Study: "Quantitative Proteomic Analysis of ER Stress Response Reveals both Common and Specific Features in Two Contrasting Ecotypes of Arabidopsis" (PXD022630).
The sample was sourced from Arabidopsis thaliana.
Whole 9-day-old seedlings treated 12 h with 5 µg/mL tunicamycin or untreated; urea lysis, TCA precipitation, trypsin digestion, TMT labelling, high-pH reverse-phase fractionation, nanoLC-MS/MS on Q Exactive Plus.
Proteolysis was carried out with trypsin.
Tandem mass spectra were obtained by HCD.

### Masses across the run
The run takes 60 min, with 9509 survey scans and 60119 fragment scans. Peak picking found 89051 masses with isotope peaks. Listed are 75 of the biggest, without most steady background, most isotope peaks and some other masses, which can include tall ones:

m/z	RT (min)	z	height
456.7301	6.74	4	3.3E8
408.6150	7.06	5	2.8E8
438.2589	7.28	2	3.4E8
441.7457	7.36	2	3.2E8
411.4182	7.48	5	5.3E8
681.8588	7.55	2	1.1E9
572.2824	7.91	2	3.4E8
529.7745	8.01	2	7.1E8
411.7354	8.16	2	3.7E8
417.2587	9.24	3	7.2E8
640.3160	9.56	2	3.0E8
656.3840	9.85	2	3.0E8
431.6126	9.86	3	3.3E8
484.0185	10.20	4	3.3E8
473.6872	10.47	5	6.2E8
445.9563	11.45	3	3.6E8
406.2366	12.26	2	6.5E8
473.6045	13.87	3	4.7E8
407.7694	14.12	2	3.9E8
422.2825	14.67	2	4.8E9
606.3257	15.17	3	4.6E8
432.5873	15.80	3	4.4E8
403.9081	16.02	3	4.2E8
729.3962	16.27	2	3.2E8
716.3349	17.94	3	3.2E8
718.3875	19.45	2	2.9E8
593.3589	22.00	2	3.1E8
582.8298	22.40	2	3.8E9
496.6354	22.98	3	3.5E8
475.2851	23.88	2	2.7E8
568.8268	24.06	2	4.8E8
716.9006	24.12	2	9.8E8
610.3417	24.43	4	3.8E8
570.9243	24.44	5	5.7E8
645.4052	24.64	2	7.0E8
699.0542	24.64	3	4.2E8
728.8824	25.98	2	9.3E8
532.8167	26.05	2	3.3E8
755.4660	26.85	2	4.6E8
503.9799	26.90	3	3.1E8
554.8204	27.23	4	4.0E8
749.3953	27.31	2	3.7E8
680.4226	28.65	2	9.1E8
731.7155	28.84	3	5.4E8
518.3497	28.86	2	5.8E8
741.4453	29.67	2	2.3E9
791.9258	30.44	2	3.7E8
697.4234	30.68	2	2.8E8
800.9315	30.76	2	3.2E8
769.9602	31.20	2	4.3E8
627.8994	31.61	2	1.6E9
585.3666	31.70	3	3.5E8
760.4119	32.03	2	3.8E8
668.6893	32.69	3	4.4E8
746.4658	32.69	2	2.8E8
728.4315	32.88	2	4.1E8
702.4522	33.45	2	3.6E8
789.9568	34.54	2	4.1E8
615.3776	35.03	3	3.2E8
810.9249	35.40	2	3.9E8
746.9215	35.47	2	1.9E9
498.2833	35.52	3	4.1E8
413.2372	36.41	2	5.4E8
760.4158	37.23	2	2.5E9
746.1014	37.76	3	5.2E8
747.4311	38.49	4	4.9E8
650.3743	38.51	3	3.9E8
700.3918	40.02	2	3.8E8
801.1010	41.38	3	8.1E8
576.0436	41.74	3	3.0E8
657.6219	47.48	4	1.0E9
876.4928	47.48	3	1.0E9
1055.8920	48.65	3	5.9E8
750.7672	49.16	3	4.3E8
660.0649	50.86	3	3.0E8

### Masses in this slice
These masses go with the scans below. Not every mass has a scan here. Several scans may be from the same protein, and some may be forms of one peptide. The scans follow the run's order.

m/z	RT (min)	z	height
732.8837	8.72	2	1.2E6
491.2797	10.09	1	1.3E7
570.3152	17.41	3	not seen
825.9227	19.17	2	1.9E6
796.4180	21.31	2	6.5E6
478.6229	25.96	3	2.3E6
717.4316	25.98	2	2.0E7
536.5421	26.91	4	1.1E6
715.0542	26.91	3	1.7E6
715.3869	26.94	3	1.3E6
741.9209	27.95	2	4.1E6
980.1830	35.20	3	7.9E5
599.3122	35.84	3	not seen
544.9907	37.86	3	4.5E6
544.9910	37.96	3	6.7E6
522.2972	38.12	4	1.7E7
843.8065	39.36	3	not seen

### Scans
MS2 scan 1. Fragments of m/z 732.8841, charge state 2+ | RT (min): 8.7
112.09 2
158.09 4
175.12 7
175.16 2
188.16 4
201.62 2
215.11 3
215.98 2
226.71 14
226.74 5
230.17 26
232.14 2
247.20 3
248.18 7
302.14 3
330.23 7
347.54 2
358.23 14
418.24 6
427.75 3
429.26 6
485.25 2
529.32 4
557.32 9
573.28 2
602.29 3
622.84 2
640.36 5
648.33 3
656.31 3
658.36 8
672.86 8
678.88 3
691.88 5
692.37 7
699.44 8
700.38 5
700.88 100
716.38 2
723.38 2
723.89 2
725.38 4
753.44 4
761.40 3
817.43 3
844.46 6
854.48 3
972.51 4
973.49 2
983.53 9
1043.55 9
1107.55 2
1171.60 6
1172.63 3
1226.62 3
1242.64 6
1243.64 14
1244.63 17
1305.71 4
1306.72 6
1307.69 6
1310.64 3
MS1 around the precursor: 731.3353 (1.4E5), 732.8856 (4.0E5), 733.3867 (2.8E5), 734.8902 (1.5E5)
Proposed peptides:
  [+229.1629]-QAQM[+15.9949]ITEVSGR (99%)
Protein: V-type proton ATPase subunit a3 (VHA-a3, Q8W4S4)
Fragment assignments: {"precursor-CH4SO^2": 700.88, "tag ion": 230.17, "b1": 358.23, "b3": 557.32, "y10-CH4SO": 1043.55, "b7-CH4SO": 983.53, "y1": 175.12, "a1": 330.23, "b2": 429.26, "y4": 418.24, "b4-CH4SO": 640.36, "a3": 529.32, "y1-NH3": 158.09, "y9-CH4SO": 972.51, "b5-CH4SO": 753.44, "y6": 648.33, "y3-NH3": 302.14, "b5": 817.43, "y7": 761.40, "b6-CH4SO": 854.48, "y2-NH3": 215.11, "immonium R-NH3": 112.09, "precursor-H2O^2": 723.89, "y10": 1107.55, "y2": 232.14}

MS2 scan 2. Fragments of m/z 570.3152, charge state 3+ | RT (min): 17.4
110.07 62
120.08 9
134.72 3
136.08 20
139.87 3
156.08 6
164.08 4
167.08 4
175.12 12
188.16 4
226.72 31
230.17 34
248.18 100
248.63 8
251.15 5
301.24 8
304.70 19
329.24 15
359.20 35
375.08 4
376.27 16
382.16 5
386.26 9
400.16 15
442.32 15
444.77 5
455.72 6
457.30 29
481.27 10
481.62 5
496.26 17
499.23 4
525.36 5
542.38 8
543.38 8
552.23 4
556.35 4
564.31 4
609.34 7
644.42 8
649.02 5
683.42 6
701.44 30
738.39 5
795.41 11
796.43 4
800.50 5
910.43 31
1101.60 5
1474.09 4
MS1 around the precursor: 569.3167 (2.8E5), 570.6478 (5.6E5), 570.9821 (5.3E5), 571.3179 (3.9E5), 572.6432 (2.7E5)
Proposed peptides:
  [+229.1629]-VLTTGVNGELHPSR (90%)
Protein: Phenylalanine ammonia-lyase 1 (PAL1, P35510)
Fragment assignments: {"immonium H": 110.07, "y3": 359.20, "tag ion": 230.17, "b5": 701.44, "y4": 496.26, "b1": 329.24, "b2": 442.32, "y1": 175.12, "y7": 795.41, "b3": 543.38, "a1": 301.24, "y4^2": 248.63, "b4": 644.42, "y5": 609.34, "b5-H2O": 683.42, "y6": 738.39, "b6": 800.50, "b3-H2O": 525.36, "precursor-H2O^3": 564.31}

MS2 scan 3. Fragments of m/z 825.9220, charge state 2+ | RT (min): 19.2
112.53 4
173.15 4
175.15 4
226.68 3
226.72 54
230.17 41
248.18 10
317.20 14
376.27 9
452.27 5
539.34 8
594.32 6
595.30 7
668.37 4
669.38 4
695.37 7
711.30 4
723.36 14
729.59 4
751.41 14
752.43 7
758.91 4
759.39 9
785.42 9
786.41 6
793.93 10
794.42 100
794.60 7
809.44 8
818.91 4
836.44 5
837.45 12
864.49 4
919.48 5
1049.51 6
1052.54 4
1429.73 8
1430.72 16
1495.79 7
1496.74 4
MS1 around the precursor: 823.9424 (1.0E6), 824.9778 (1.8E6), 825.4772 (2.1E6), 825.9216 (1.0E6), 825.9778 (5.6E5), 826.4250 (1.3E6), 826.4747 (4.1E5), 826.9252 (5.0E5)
Proposed peptides:
  [+229.1629]-SYNELM[+15.9949]EYK[+229.1629] (90%)
Protein: V-type proton ATPase subunit a3 (VHA-a3, Q8W4S4)
Fragment assignments: {"tag ion": 230.17, "y4-CH4SO": 751.41, "b4": 723.36, "b1": 317.20, "precursor-CH4SO^2": 793.93, "y1": 376.27, "y2": 539.34, "b3": 594.32, "b5": 836.44, "a2": 452.27, "b6-CH4SO": 919.48, "y3": 668.37, "y5-CH4SO": 864.49}

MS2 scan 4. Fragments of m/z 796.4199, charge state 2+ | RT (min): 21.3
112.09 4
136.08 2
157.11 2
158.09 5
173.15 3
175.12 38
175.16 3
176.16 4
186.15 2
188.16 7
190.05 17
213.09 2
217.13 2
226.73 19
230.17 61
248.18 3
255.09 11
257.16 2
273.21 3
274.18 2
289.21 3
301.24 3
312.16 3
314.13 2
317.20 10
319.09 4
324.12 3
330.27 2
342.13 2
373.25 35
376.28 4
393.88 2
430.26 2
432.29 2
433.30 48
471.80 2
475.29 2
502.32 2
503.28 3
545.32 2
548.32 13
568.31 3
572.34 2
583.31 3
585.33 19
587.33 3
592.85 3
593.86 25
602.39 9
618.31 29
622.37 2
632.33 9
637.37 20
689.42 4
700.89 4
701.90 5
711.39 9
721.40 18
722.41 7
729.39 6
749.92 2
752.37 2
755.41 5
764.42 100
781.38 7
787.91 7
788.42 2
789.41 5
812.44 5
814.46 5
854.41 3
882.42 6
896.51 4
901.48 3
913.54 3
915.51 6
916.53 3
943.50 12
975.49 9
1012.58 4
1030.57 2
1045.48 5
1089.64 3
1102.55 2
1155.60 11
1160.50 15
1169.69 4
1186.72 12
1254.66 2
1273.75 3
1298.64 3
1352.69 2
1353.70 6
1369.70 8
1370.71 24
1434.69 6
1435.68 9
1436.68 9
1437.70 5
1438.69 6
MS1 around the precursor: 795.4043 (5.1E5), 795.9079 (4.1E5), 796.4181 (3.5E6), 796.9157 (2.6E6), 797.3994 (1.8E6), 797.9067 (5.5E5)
Proposed peptides:
  [+42.0106]-M[+15.9949]ESPFK[+229.1629]PDVVR (99%)
Protein: 2,4-dienoyl-CoA reductase [(3E)-enoyl-CoA-producing] (AT9943_LOCUS10848, A0A5S9XBH8)
Fragment assignments: {"precursor-CH4SO^2": 764.42, "tag ion": 230.17, "y1": 175.12, "y3": 373.25, "y8^2": 593.86, "y9^2": 637.37, "y5": 585.33, "b1": 190.05, "y8": 1186.72, "b6-CH4SO": 943.50, "b2-CH4SO": 255.09, "b8-CH4SO": 1155.60, "int PFK[+229.1629]": 602.39, "precursor-NH3^2": 787.91, "y10^2": 701.90, "y1-NH3": 158.09, "int PFK[+229.1629]PD": 814.46, "y8-NH3": 1169.69, "immonium R-NH3": 112.09, "int SPFK[+229.1629]": 689.42, "b2": 319.09, "int PDV": 312.16, "y9": 1273.75, "y5-NH3": 568.31, "int PFK[+229.1629]PDV": 913.54, "precursor-NH3^2 iso1": 788.42, "b3-CH4SO": 342.13, "y1-H2O": 157.11, "int ESP": 314.13, "b9-CH4SO": 1254.66, "y2-NH3": 257.16, "y6^2": 471.80, "y2": 274.18}
Looks chimeric with: [+229.1629]-SWDYTYDGK[+229.1629] (2+, m/z 796.90): y1 376.28, y2 433.30, b2 503.28, y3 548.32, b3 618.31, y4 711.39, b4 781.38, y5 812.44, b5 882.42, y6 975.49, b6 1045.48, b7 1160.50

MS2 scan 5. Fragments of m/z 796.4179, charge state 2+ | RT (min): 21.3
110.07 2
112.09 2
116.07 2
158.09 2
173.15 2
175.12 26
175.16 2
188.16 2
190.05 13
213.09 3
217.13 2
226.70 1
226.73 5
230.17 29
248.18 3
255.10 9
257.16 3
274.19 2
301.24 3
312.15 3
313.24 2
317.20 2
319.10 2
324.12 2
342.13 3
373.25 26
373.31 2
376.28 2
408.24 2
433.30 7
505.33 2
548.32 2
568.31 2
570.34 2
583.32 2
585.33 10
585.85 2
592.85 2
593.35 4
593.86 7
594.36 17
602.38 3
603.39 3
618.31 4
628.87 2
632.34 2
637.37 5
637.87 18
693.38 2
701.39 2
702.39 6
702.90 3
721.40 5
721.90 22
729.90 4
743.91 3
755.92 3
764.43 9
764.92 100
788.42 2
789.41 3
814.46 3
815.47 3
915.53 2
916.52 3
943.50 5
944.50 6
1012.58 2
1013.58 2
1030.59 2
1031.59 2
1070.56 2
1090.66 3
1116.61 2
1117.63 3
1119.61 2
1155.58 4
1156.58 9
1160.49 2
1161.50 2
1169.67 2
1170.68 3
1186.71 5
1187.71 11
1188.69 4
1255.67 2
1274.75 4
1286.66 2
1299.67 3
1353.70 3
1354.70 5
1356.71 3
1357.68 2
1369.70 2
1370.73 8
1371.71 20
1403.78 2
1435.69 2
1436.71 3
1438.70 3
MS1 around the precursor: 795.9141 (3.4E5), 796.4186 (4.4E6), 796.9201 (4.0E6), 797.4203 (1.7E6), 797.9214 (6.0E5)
Same precursor as scan 4 and at about the same time. The peaks in common include that scan's b2, y1, y2, y3, y5, y8, y8^2 and y9^2.
Proposed peptides:
  [+42.0106]-M[+15.9949]ESPFK[+229.1629]PDVVR (99%)
Protein: 2,4-dienoyl-CoA reductase [(3E)-enoyl-CoA-producing] (AT9943_LOCUS10848, A0A5S9XBH8)
Fragment assignments: {"tag ion": 230.17, "y3": 373.25, "y1": 175.12, "b1": 190.05, "y5": 585.33, "b2-CH4SO": 255.10, "precursor-CH4SO^2": 764.43, "y8^2": 593.86, "y9^2": 637.37, "b6-CH4SO": 943.50, "y8": 1186.71, "b8-CH4SO": 1155.58, "y2-NH3": 257.16, "b3-CH4SO": 342.13, "y5-NH3": 568.31, "b2": 319.10, "y1-NH3": 158.09, "y2": 274.19, "immonium R-NH3": 112.09, "y10-NH3^2": 693.38, "y8-NH3": 1169.67}

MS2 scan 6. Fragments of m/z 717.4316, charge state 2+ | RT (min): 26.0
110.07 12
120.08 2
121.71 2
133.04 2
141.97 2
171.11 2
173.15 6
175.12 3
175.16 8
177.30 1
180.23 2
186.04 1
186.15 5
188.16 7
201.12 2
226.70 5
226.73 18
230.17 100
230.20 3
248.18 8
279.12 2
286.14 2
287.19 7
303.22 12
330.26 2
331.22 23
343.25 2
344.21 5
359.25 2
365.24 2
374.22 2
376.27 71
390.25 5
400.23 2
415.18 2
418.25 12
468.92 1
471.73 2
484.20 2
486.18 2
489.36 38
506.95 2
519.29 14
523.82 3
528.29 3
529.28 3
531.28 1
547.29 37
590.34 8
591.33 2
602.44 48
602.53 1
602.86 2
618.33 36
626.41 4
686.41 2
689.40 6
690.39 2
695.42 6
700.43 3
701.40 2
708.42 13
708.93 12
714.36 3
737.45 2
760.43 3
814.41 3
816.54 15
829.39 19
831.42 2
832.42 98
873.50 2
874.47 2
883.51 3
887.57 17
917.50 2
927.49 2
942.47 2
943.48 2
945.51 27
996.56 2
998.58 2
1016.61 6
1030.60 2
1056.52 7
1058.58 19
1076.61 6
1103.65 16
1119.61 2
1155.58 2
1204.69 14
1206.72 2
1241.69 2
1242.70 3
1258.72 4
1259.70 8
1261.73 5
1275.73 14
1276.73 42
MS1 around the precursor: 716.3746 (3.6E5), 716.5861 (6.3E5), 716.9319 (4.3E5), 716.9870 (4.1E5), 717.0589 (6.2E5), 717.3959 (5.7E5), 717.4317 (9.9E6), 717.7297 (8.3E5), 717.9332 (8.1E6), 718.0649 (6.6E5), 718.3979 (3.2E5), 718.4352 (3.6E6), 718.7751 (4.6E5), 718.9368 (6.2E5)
Proposed peptides:
  [+229.1629]-TSEAVDILK[+229.1629] (99%)
Protein: Phenylalanine ammonia-lyase 1 (PAL1, P35510) (or a close relative)
Fragment assignments: {"tag ion": 230.17, "b6": 832.42, "y1": 376.27, "y3": 602.44, "y2": 489.36, "b3": 547.29, "b4": 618.33, "b7": 945.51, "b1": 331.22, "b8": 1058.58, "y6": 887.57, "y8": 1103.65, "y5": 816.54, "a3": 519.29, "precursor-H2O^2": 708.42, "a1": 303.22, "b2": 418.25, "precursor-H2O^2 iso1": 708.93, "a4": 590.34, "y7": 1016.61, "a2": 390.25, "b6-H2O": 814.41, "b3-H2O": 529.28, "a7": 917.50, "b2-H2O": 400.23, "a8": 1030.60, "int EAVD": 415.18, "int AVD": 286.14, "int AV": 171.11, "b7-H2O": 927.49, "a4 iso1": 591.33}

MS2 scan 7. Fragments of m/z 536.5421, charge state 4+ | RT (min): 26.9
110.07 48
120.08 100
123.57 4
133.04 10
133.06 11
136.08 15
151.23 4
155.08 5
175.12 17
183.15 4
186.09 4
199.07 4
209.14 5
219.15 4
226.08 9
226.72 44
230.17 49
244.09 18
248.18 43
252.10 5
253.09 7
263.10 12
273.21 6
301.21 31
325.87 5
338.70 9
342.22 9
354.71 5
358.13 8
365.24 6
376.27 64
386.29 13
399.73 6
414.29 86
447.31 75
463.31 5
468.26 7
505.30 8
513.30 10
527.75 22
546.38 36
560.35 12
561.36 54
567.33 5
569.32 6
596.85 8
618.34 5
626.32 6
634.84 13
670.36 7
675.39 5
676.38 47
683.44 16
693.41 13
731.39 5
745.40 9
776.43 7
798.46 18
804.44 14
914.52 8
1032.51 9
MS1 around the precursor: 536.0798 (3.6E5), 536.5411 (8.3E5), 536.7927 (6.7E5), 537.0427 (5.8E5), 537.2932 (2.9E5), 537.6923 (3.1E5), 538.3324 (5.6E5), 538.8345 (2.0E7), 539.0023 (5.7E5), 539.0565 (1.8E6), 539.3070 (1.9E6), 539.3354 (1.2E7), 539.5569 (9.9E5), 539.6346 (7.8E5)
Proposed peptides:
  [+229.1629]-ALFDQANENLDHVAK[+229.1629] (99%)
Protein: GTP-binding protein OBGC, chloroplastic (OBGL, Q8L7L0)
Fragment assignments: {"immonium F": 120.08, "b2": 414.29, "y2": 447.31, "y1": 376.27, "b3": 561.36, "tag ion": 230.17, "immonium H": 110.07, "b4": 676.38, "y3": 546.38, "b1": 301.21, "int DQ": 244.09, "y5": 798.46, "y4": 683.44, "b5": 804.44, "a2": 386.29, "y9^2": 634.84, "int FD": 263.10, "y7^2": 513.30, "y4^2": 342.22, "int NEN": 358.13, "int DH": 253.09, "y10^2": 670.36, "y5^2": 399.73, "a1": 273.21, "y9-NH3^2": 626.32, "int AN": 186.09}

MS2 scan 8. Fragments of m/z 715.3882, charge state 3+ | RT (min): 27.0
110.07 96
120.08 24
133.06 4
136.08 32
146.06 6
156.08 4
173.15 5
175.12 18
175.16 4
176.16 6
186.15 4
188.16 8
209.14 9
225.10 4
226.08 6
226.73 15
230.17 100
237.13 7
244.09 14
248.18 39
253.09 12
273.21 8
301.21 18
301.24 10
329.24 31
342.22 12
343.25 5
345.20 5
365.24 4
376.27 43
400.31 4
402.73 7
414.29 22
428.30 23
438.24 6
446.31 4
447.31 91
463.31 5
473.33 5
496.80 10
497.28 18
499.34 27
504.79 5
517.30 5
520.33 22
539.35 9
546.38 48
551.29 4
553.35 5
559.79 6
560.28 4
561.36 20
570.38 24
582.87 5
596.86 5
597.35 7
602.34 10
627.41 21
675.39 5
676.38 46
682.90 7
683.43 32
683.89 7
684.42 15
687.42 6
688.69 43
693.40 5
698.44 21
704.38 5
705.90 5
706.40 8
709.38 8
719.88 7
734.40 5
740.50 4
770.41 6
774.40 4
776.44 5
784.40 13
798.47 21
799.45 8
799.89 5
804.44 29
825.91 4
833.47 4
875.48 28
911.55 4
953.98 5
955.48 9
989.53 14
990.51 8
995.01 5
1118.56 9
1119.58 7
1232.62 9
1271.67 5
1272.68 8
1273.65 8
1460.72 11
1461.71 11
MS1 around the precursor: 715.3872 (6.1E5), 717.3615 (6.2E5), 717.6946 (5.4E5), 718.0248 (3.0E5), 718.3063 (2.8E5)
Proposed peptides:
  [+229.1629]-ALFDQANENLDHVAK[+229.1629] with an M+1 precursor (99%)
Protein: GTP-binding protein OBGC, chloroplastic (OBGL, Q8L7L0)
Fragment assignments: {"tag ion": 230.17, "immonium H": 110.07, "y2": 447.31, "y3": 546.38, "b4": 676.38, "y1": 376.27, "y4": 683.43, "b5": 804.44, "b6": 875.48, "immonium F": 120.08, "b2": 414.29, "y5": 798.47, "b3": 561.36, "b1": 301.21, "y4 iso1": 684.42, "b7": 989.53, "int DQ": 244.09, "int DH": 253.09, "y4^2": 342.22, "b11 iso1": 1461.71, "b11": 1460.72, "b9": 1232.62, "int HV-CO": 209.14, "b8": 1118.56, "b7 iso1": 990.51, "a1": 273.21, "precursor-NH3^3": 709.38, "int HV": 237.13, "b8 iso1": 1119.58, "a5": 776.44, "int DH-CO": 225.10, "y6": 911.55}

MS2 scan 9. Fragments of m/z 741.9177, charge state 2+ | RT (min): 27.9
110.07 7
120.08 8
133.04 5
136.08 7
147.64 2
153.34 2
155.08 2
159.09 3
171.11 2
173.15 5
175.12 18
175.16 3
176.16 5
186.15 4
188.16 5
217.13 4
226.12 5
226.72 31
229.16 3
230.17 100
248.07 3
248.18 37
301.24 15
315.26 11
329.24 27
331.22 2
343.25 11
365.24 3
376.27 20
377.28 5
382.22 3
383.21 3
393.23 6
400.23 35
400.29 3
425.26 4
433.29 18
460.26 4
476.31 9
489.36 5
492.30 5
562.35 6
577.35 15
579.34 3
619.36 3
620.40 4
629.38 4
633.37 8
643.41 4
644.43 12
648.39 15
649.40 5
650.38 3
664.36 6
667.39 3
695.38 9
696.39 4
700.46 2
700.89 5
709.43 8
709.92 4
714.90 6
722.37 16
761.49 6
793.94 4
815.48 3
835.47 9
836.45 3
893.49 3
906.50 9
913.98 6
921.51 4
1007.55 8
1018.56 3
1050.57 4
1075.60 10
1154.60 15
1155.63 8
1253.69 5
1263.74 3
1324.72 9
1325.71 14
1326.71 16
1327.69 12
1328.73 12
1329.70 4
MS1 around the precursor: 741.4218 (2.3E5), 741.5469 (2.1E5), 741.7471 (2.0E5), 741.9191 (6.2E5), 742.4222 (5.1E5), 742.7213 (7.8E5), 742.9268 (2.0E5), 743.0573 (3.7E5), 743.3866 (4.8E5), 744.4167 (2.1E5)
Proposed peptides:
  [+229.1629]-VFTAIC[+57.0215]EGK[+229.1629] (99%)
Protein: Phenylalanine ammonia-lyase 1 (PAL1, P35510)
Fragment assignments: {"tag ion": 230.17, "b1": 329.24, "y1": 376.27, "y2": 433.29, "y4": 722.37, "b4": 648.39, "a1": 301.24, "b3": 577.35, "y8": 1154.60, "b2": 476.31, "y6": 906.50, "y5": 835.47, "immonium F": 120.08, "y7": 1007.55, "y3": 562.35, "b5": 761.49, "y1 iso1": 377.28, "b4 iso1": 649.40, "immonium C(cam)": 133.04, "b6": 921.51, "b7": 1050.57, "a4": 620.40}

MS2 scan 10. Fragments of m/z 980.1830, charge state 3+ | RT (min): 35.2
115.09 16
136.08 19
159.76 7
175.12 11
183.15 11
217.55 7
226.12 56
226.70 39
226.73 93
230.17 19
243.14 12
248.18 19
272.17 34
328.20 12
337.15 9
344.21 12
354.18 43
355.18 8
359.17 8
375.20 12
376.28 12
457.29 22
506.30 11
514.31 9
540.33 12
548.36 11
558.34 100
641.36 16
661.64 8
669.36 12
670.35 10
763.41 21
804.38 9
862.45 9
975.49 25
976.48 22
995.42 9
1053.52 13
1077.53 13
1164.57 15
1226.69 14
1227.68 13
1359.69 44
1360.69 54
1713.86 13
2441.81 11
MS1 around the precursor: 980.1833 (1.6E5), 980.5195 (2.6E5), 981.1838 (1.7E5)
Proposed peptides:
  [+229.1629]-NLTPPPTLYPQQPVSTPDNYTIPR (90%)
Protein: Small GTPase LIP1 (LIP1, Q9C5J9)
Fragment assignments: {"b3": 558.34, "y12 iso1": 1360.69, "y12": 1359.69, "int PQQ": 354.18, "y2": 272.17, "y8": 975.49, "b2": 457.29, "y8 iso1": 976.48, "y6": 763.41, "immonium Y": 136.08, "tag ion": 230.17, "b9": 1226.69, "b9 iso1": 1227.68, "b3-H2O": 540.33, "int PPPTLY": 669.36, "b1": 344.21, "int PPPTL": 506.30, "y1": 175.12, "int PQQ iso1": 355.18}

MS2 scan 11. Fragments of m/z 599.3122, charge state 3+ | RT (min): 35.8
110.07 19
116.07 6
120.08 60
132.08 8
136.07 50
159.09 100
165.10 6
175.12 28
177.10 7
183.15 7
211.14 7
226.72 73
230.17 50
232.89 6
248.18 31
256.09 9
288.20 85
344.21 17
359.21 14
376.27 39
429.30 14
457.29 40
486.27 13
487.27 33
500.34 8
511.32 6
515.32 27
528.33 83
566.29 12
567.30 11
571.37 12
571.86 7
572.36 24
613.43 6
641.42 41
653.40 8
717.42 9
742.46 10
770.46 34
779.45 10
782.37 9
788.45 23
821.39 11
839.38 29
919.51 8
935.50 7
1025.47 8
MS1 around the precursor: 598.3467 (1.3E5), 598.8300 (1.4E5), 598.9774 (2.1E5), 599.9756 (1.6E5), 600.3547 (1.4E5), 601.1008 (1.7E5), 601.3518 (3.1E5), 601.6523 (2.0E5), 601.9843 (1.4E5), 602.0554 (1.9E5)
Proposed peptides:
  [+229.1629]-NLALEWGTDYDIR with an M+1 precursor (99%)
Protein: 2,4-dienoyl-CoA reductase [(3E)-enoyl-CoA-producing] (AT9943_LOCUS10848, A0A5S9XBH8)
Fragment assignments: {"immonium W": 159.09, "y2": 288.20, "b3": 528.33, "immonium Y": 136.07, "tag ion": 230.17, "b4": 641.42, "b2": 457.29, "b5": 770.46, "y7": 839.38, "y1": 175.12, "b1": 344.21, "a2": 429.30, "y4": 566.29, "y4 iso1": 567.30, "y7-H2O": 821.39, "a5": 742.46, "y6": 782.37, "a3": 500.34, "y8": 1025.47, "a4": 613.43}

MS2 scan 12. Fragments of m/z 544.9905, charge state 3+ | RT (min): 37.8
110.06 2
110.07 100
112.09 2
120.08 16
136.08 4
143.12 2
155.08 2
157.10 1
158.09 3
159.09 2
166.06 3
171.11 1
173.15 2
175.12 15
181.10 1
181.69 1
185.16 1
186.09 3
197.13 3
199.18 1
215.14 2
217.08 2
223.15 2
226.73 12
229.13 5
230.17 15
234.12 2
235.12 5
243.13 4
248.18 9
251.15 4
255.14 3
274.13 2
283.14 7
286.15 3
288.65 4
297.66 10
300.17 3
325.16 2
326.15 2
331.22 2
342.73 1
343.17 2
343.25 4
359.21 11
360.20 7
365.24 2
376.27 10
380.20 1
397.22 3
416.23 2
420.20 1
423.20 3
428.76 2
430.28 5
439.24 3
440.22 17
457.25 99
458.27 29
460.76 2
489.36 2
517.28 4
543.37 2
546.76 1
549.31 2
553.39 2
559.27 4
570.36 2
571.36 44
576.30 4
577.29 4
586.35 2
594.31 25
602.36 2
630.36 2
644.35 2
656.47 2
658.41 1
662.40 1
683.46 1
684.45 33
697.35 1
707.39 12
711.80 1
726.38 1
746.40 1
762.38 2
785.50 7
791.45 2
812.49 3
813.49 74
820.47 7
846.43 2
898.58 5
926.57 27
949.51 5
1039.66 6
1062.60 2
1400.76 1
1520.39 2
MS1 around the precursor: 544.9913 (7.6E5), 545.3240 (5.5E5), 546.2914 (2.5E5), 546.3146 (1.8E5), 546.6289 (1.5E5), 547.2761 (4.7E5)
Proposed peptides:
  [+229.1629]-EVLLELLHPGQR (99%)
Protein: GTP-binding protein OBGC, chloroplastic (OBGL, Q8L7L0)
Fragment assignments: {"immonium H": 110.07, "y4": 457.25, "b5": 813.49, "b3": 571.36, "b4": 684.45, "b6": 926.57, "y5": 594.31, "y4-NH3": 440.22, "tag ion": 230.17, "y1": 175.12, "y6": 707.39, "b1": 359.21, "y5^2": 297.66, "y7": 820.47, "a5": 785.50, "y3": 360.20, "int PGQ": 283.14, "b7": 1039.66, "a2": 430.28, "int HP": 235.12, "y8": 949.51, "y4^2": 229.13, "a6": 898.58, "int LH": 251.15, "y5-NH3": 577.29, "int LE": 243.13, "y1-NH3": 158.09, "y2-NH3": 286.15, "y4-H2O": 439.24, "int GQ": 186.09, "a3": 543.37, "int LE-CO": 215.14, "int PG": 155.08, "immonium R-NH3": 112.09, "a1": 331.22, "y3-NH3": 343.17, "y9": 1062.60, "int LH-CO": 223.15, "int HPGQ": 420.20}

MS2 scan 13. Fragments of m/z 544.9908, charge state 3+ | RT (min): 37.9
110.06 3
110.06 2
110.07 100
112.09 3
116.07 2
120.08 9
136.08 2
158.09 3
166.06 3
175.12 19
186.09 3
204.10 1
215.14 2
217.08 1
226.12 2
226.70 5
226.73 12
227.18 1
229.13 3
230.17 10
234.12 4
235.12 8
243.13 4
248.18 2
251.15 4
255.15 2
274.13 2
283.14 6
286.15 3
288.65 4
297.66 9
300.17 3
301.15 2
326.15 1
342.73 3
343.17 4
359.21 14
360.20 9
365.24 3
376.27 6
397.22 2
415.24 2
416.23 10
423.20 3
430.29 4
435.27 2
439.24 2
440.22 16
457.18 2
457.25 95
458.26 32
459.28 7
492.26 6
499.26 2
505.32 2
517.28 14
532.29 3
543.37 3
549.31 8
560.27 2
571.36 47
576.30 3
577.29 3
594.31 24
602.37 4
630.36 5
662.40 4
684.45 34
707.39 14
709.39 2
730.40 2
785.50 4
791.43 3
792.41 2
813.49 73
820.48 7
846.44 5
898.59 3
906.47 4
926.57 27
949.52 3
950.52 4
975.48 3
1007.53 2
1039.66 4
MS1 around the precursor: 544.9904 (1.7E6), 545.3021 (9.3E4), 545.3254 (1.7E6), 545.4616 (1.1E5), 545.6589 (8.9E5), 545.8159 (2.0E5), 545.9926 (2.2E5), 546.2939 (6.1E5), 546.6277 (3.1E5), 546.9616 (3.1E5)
The same precursor as scan 12 and at about the same time. Recurring here: scan 12's y3, y4, y4^2, y5, y5^2, y6, y7 and y8.
Proposed peptides:
  [+229.1629]-EVLLELLHPGQR (99%)
Protein: GTP-binding protein OBGC, chloroplastic (OBGL, Q8L7L0)
Fragment assignments: {"immonium H": 110.07, "y4": 457.25, "b5": 813.49, "b3": 571.36, "b4": 684.45, "b6": 926.57, "y5": 594.31, "y1": 175.12, "y4-NH3": 440.22, "b1": 359.21, "y6": 707.39, "tag ion": 230.17, "y5^2": 297.66, "y3": 360.20, "int HP": 235.12, "y7": 820.48, "int PGQ": 283.14, "a5": 785.50, "b7": 1039.66, "y8 iso1": 950.52, "int LE": 243.13, "a2": 430.29, "y3-NH3": 343.17, "int LH": 251.15, "y8": 949.52, "a6": 898.59, "a3": 543.37, "int GQ": 186.09, "y1-NH3": 158.09, "y5-NH3": 577.29, "y4^2": 229.13, "y2-NH3": 286.15, "immonium R-NH3": 112.09, "y4-H2O": 439.24, "int LE-CO": 215.14, "int LL": 227.18}

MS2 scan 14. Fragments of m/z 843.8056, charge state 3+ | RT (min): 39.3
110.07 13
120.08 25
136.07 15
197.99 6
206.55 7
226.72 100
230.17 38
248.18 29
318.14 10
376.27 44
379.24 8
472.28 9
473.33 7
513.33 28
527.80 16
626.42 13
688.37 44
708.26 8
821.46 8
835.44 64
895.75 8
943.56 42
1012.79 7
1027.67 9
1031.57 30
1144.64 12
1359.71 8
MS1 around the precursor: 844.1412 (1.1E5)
Proposed peptides:
  [+229.1629]-TIEDFPVLSQVQPGYLHK[+229.1629] (99%)
Protein: Phenylacetaldehyde synthase (ELI5, Q8RY79)
Fragment assignments: {"b5": 835.44, "b4": 688.37, "y1": 376.27, "y6": 943.56, "tag ion": 230.17, "b7": 1031.57, "y2": 513.33, "immonium F": 120.08, "y7-NH3^2": 527.80, "immonium Y": 136.07, "immonium H": 110.07, "y3": 626.42, "b8": 1144.64, "int PGY": 318.14, "y6^2": 472.28}

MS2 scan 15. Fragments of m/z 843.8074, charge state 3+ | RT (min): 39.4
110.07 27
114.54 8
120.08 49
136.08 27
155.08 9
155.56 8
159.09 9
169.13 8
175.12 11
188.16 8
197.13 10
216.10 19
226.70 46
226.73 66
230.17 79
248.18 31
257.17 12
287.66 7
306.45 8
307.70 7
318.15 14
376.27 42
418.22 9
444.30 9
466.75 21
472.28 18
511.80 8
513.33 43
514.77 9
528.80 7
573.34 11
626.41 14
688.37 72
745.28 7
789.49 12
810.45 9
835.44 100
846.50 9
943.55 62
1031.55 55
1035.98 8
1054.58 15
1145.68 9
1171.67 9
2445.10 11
Same precursor as scan 14 and at about the same time. Shared peaks include that scan's b4, b5, b7, y1, y2, y3, y6 and y6^2.
Proposed peptides:
  [+229.1629]-TIEDFPVLSQVQPGYLHK[+229.1629] (99%)
Protein: Phenylacetaldehyde synthase (ELI5, Q8RY79)
Fragment assignments: {"b5": 835.44, "tag ion": 230.17, "b4": 688.37, "y6": 943.55, "b7": 1031.55, "immonium F": 120.08, "y2": 513.33, "y1": 376.27, "immonium Y": 136.08, "immonium H": 110.07, "int SQ": 216.10, "y6^2": 472.28, "y7-NH3": 1054.58, "y3": 626.41, "int PGY": 318.15, "y4": 789.49, "y2^2": 257.17, "b3": 573.34, "int PV": 197.13, "int PG": 155.08, "y5": 846.50, "b2": 444.30, "int PV-CO": 169.13}

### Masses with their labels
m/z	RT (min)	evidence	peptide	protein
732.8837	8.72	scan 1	[+229.1629]-QAQM[+15.9949]ITEVSGR	VHA-a3
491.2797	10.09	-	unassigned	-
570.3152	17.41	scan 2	[+229.1629]-VLTTGVNGELHPSR	PAL1
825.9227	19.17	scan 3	[+229.1629]-SYNELM[+15.9949]EYK[+229.1629]	VHA-a3
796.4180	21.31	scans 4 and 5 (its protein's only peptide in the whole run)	[+42.0106]-M[+15.9949]ESPFK[+229.1629]PDVVR	2,4-dienoyl-CoA reductase [(3E)-enoyl-CoA-producing] (A0A5S9XBH8) (rests on one peptide)
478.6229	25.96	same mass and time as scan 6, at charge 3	[+229.1629]-TSEAVDILK[+229.1629]	PAL1 (or a close relative)
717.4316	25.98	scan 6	[+229.1629]-TSEAVDILK[+229.1629]	PAL1 (or a close relative)
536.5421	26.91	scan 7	[+229.1629]-ALFDQANENLDHVAK[+229.1629]	OBGL
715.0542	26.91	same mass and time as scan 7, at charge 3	[+229.1629]-ALFDQANENLDHVAK[+229.1629]	OBGL
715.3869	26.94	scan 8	[+229.1629]-ALFDQANENLDHVAK[+229.1629] with an M+1 precursor	OBGL
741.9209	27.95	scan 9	[+229.1629]-VFTAIC[+57.0215]EGK[+229.1629]	PAL1
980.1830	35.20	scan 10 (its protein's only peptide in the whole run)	[+229.1629]-NLTPPPTLYPQQPVSTPDNYTIPR	LIP1 (rests on one peptide)
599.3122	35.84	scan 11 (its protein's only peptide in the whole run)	[+229.1629]-NLALEWGTDYDIR with an M+1 precursor	2,4-dienoyl-CoA reductase [(3E)-enoyl-CoA-producing] (A0A5S9XBH8) (rests on one peptide)
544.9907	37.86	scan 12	[+229.1629]-EVLLELLHPGQR	OBGL
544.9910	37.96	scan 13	[+229.1629]-EVLLELLHPGQR	OBGL
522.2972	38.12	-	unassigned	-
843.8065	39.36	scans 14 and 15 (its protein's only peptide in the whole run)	[+229.1629]-TIEDFPVLSQVQPGYLHK[+229.1629]	ELI5 (rests on one peptide)

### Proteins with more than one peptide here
- Scans 1 and 3: 2 peptides of V-type proton ATPase subunit a3 (VHA-a3, Q8W4S4). These scans cover residues 130-138 and 277-287 of its 821 residues.
- Scans 2, 6 and 9: 3 peptides of Phenylalanine ammonia-lyase 1 (PAL1, P35510). These scans cover residues 510-518, 556-569 and 697-705 of its 725 residues. 1 of the peptides could also come from a close relative.
- Scans 4, 5 and 11: 2 peptides of 2,4-dienoyl-CoA reductase [(3E)-enoyl-CoA-producing] (AT9943_LOCUS10848, A0A5S9XBH8). These scans cover residues 1-11 and 182-194 of its 298 residues.
- Scans 7, 8, 12 and 13: 2 peptides of GTP-binding protein OBGC, chloroplastic (OBGL, Q8L7L0). These scans cover residues 322-333 and 558-572 of its 681 residues.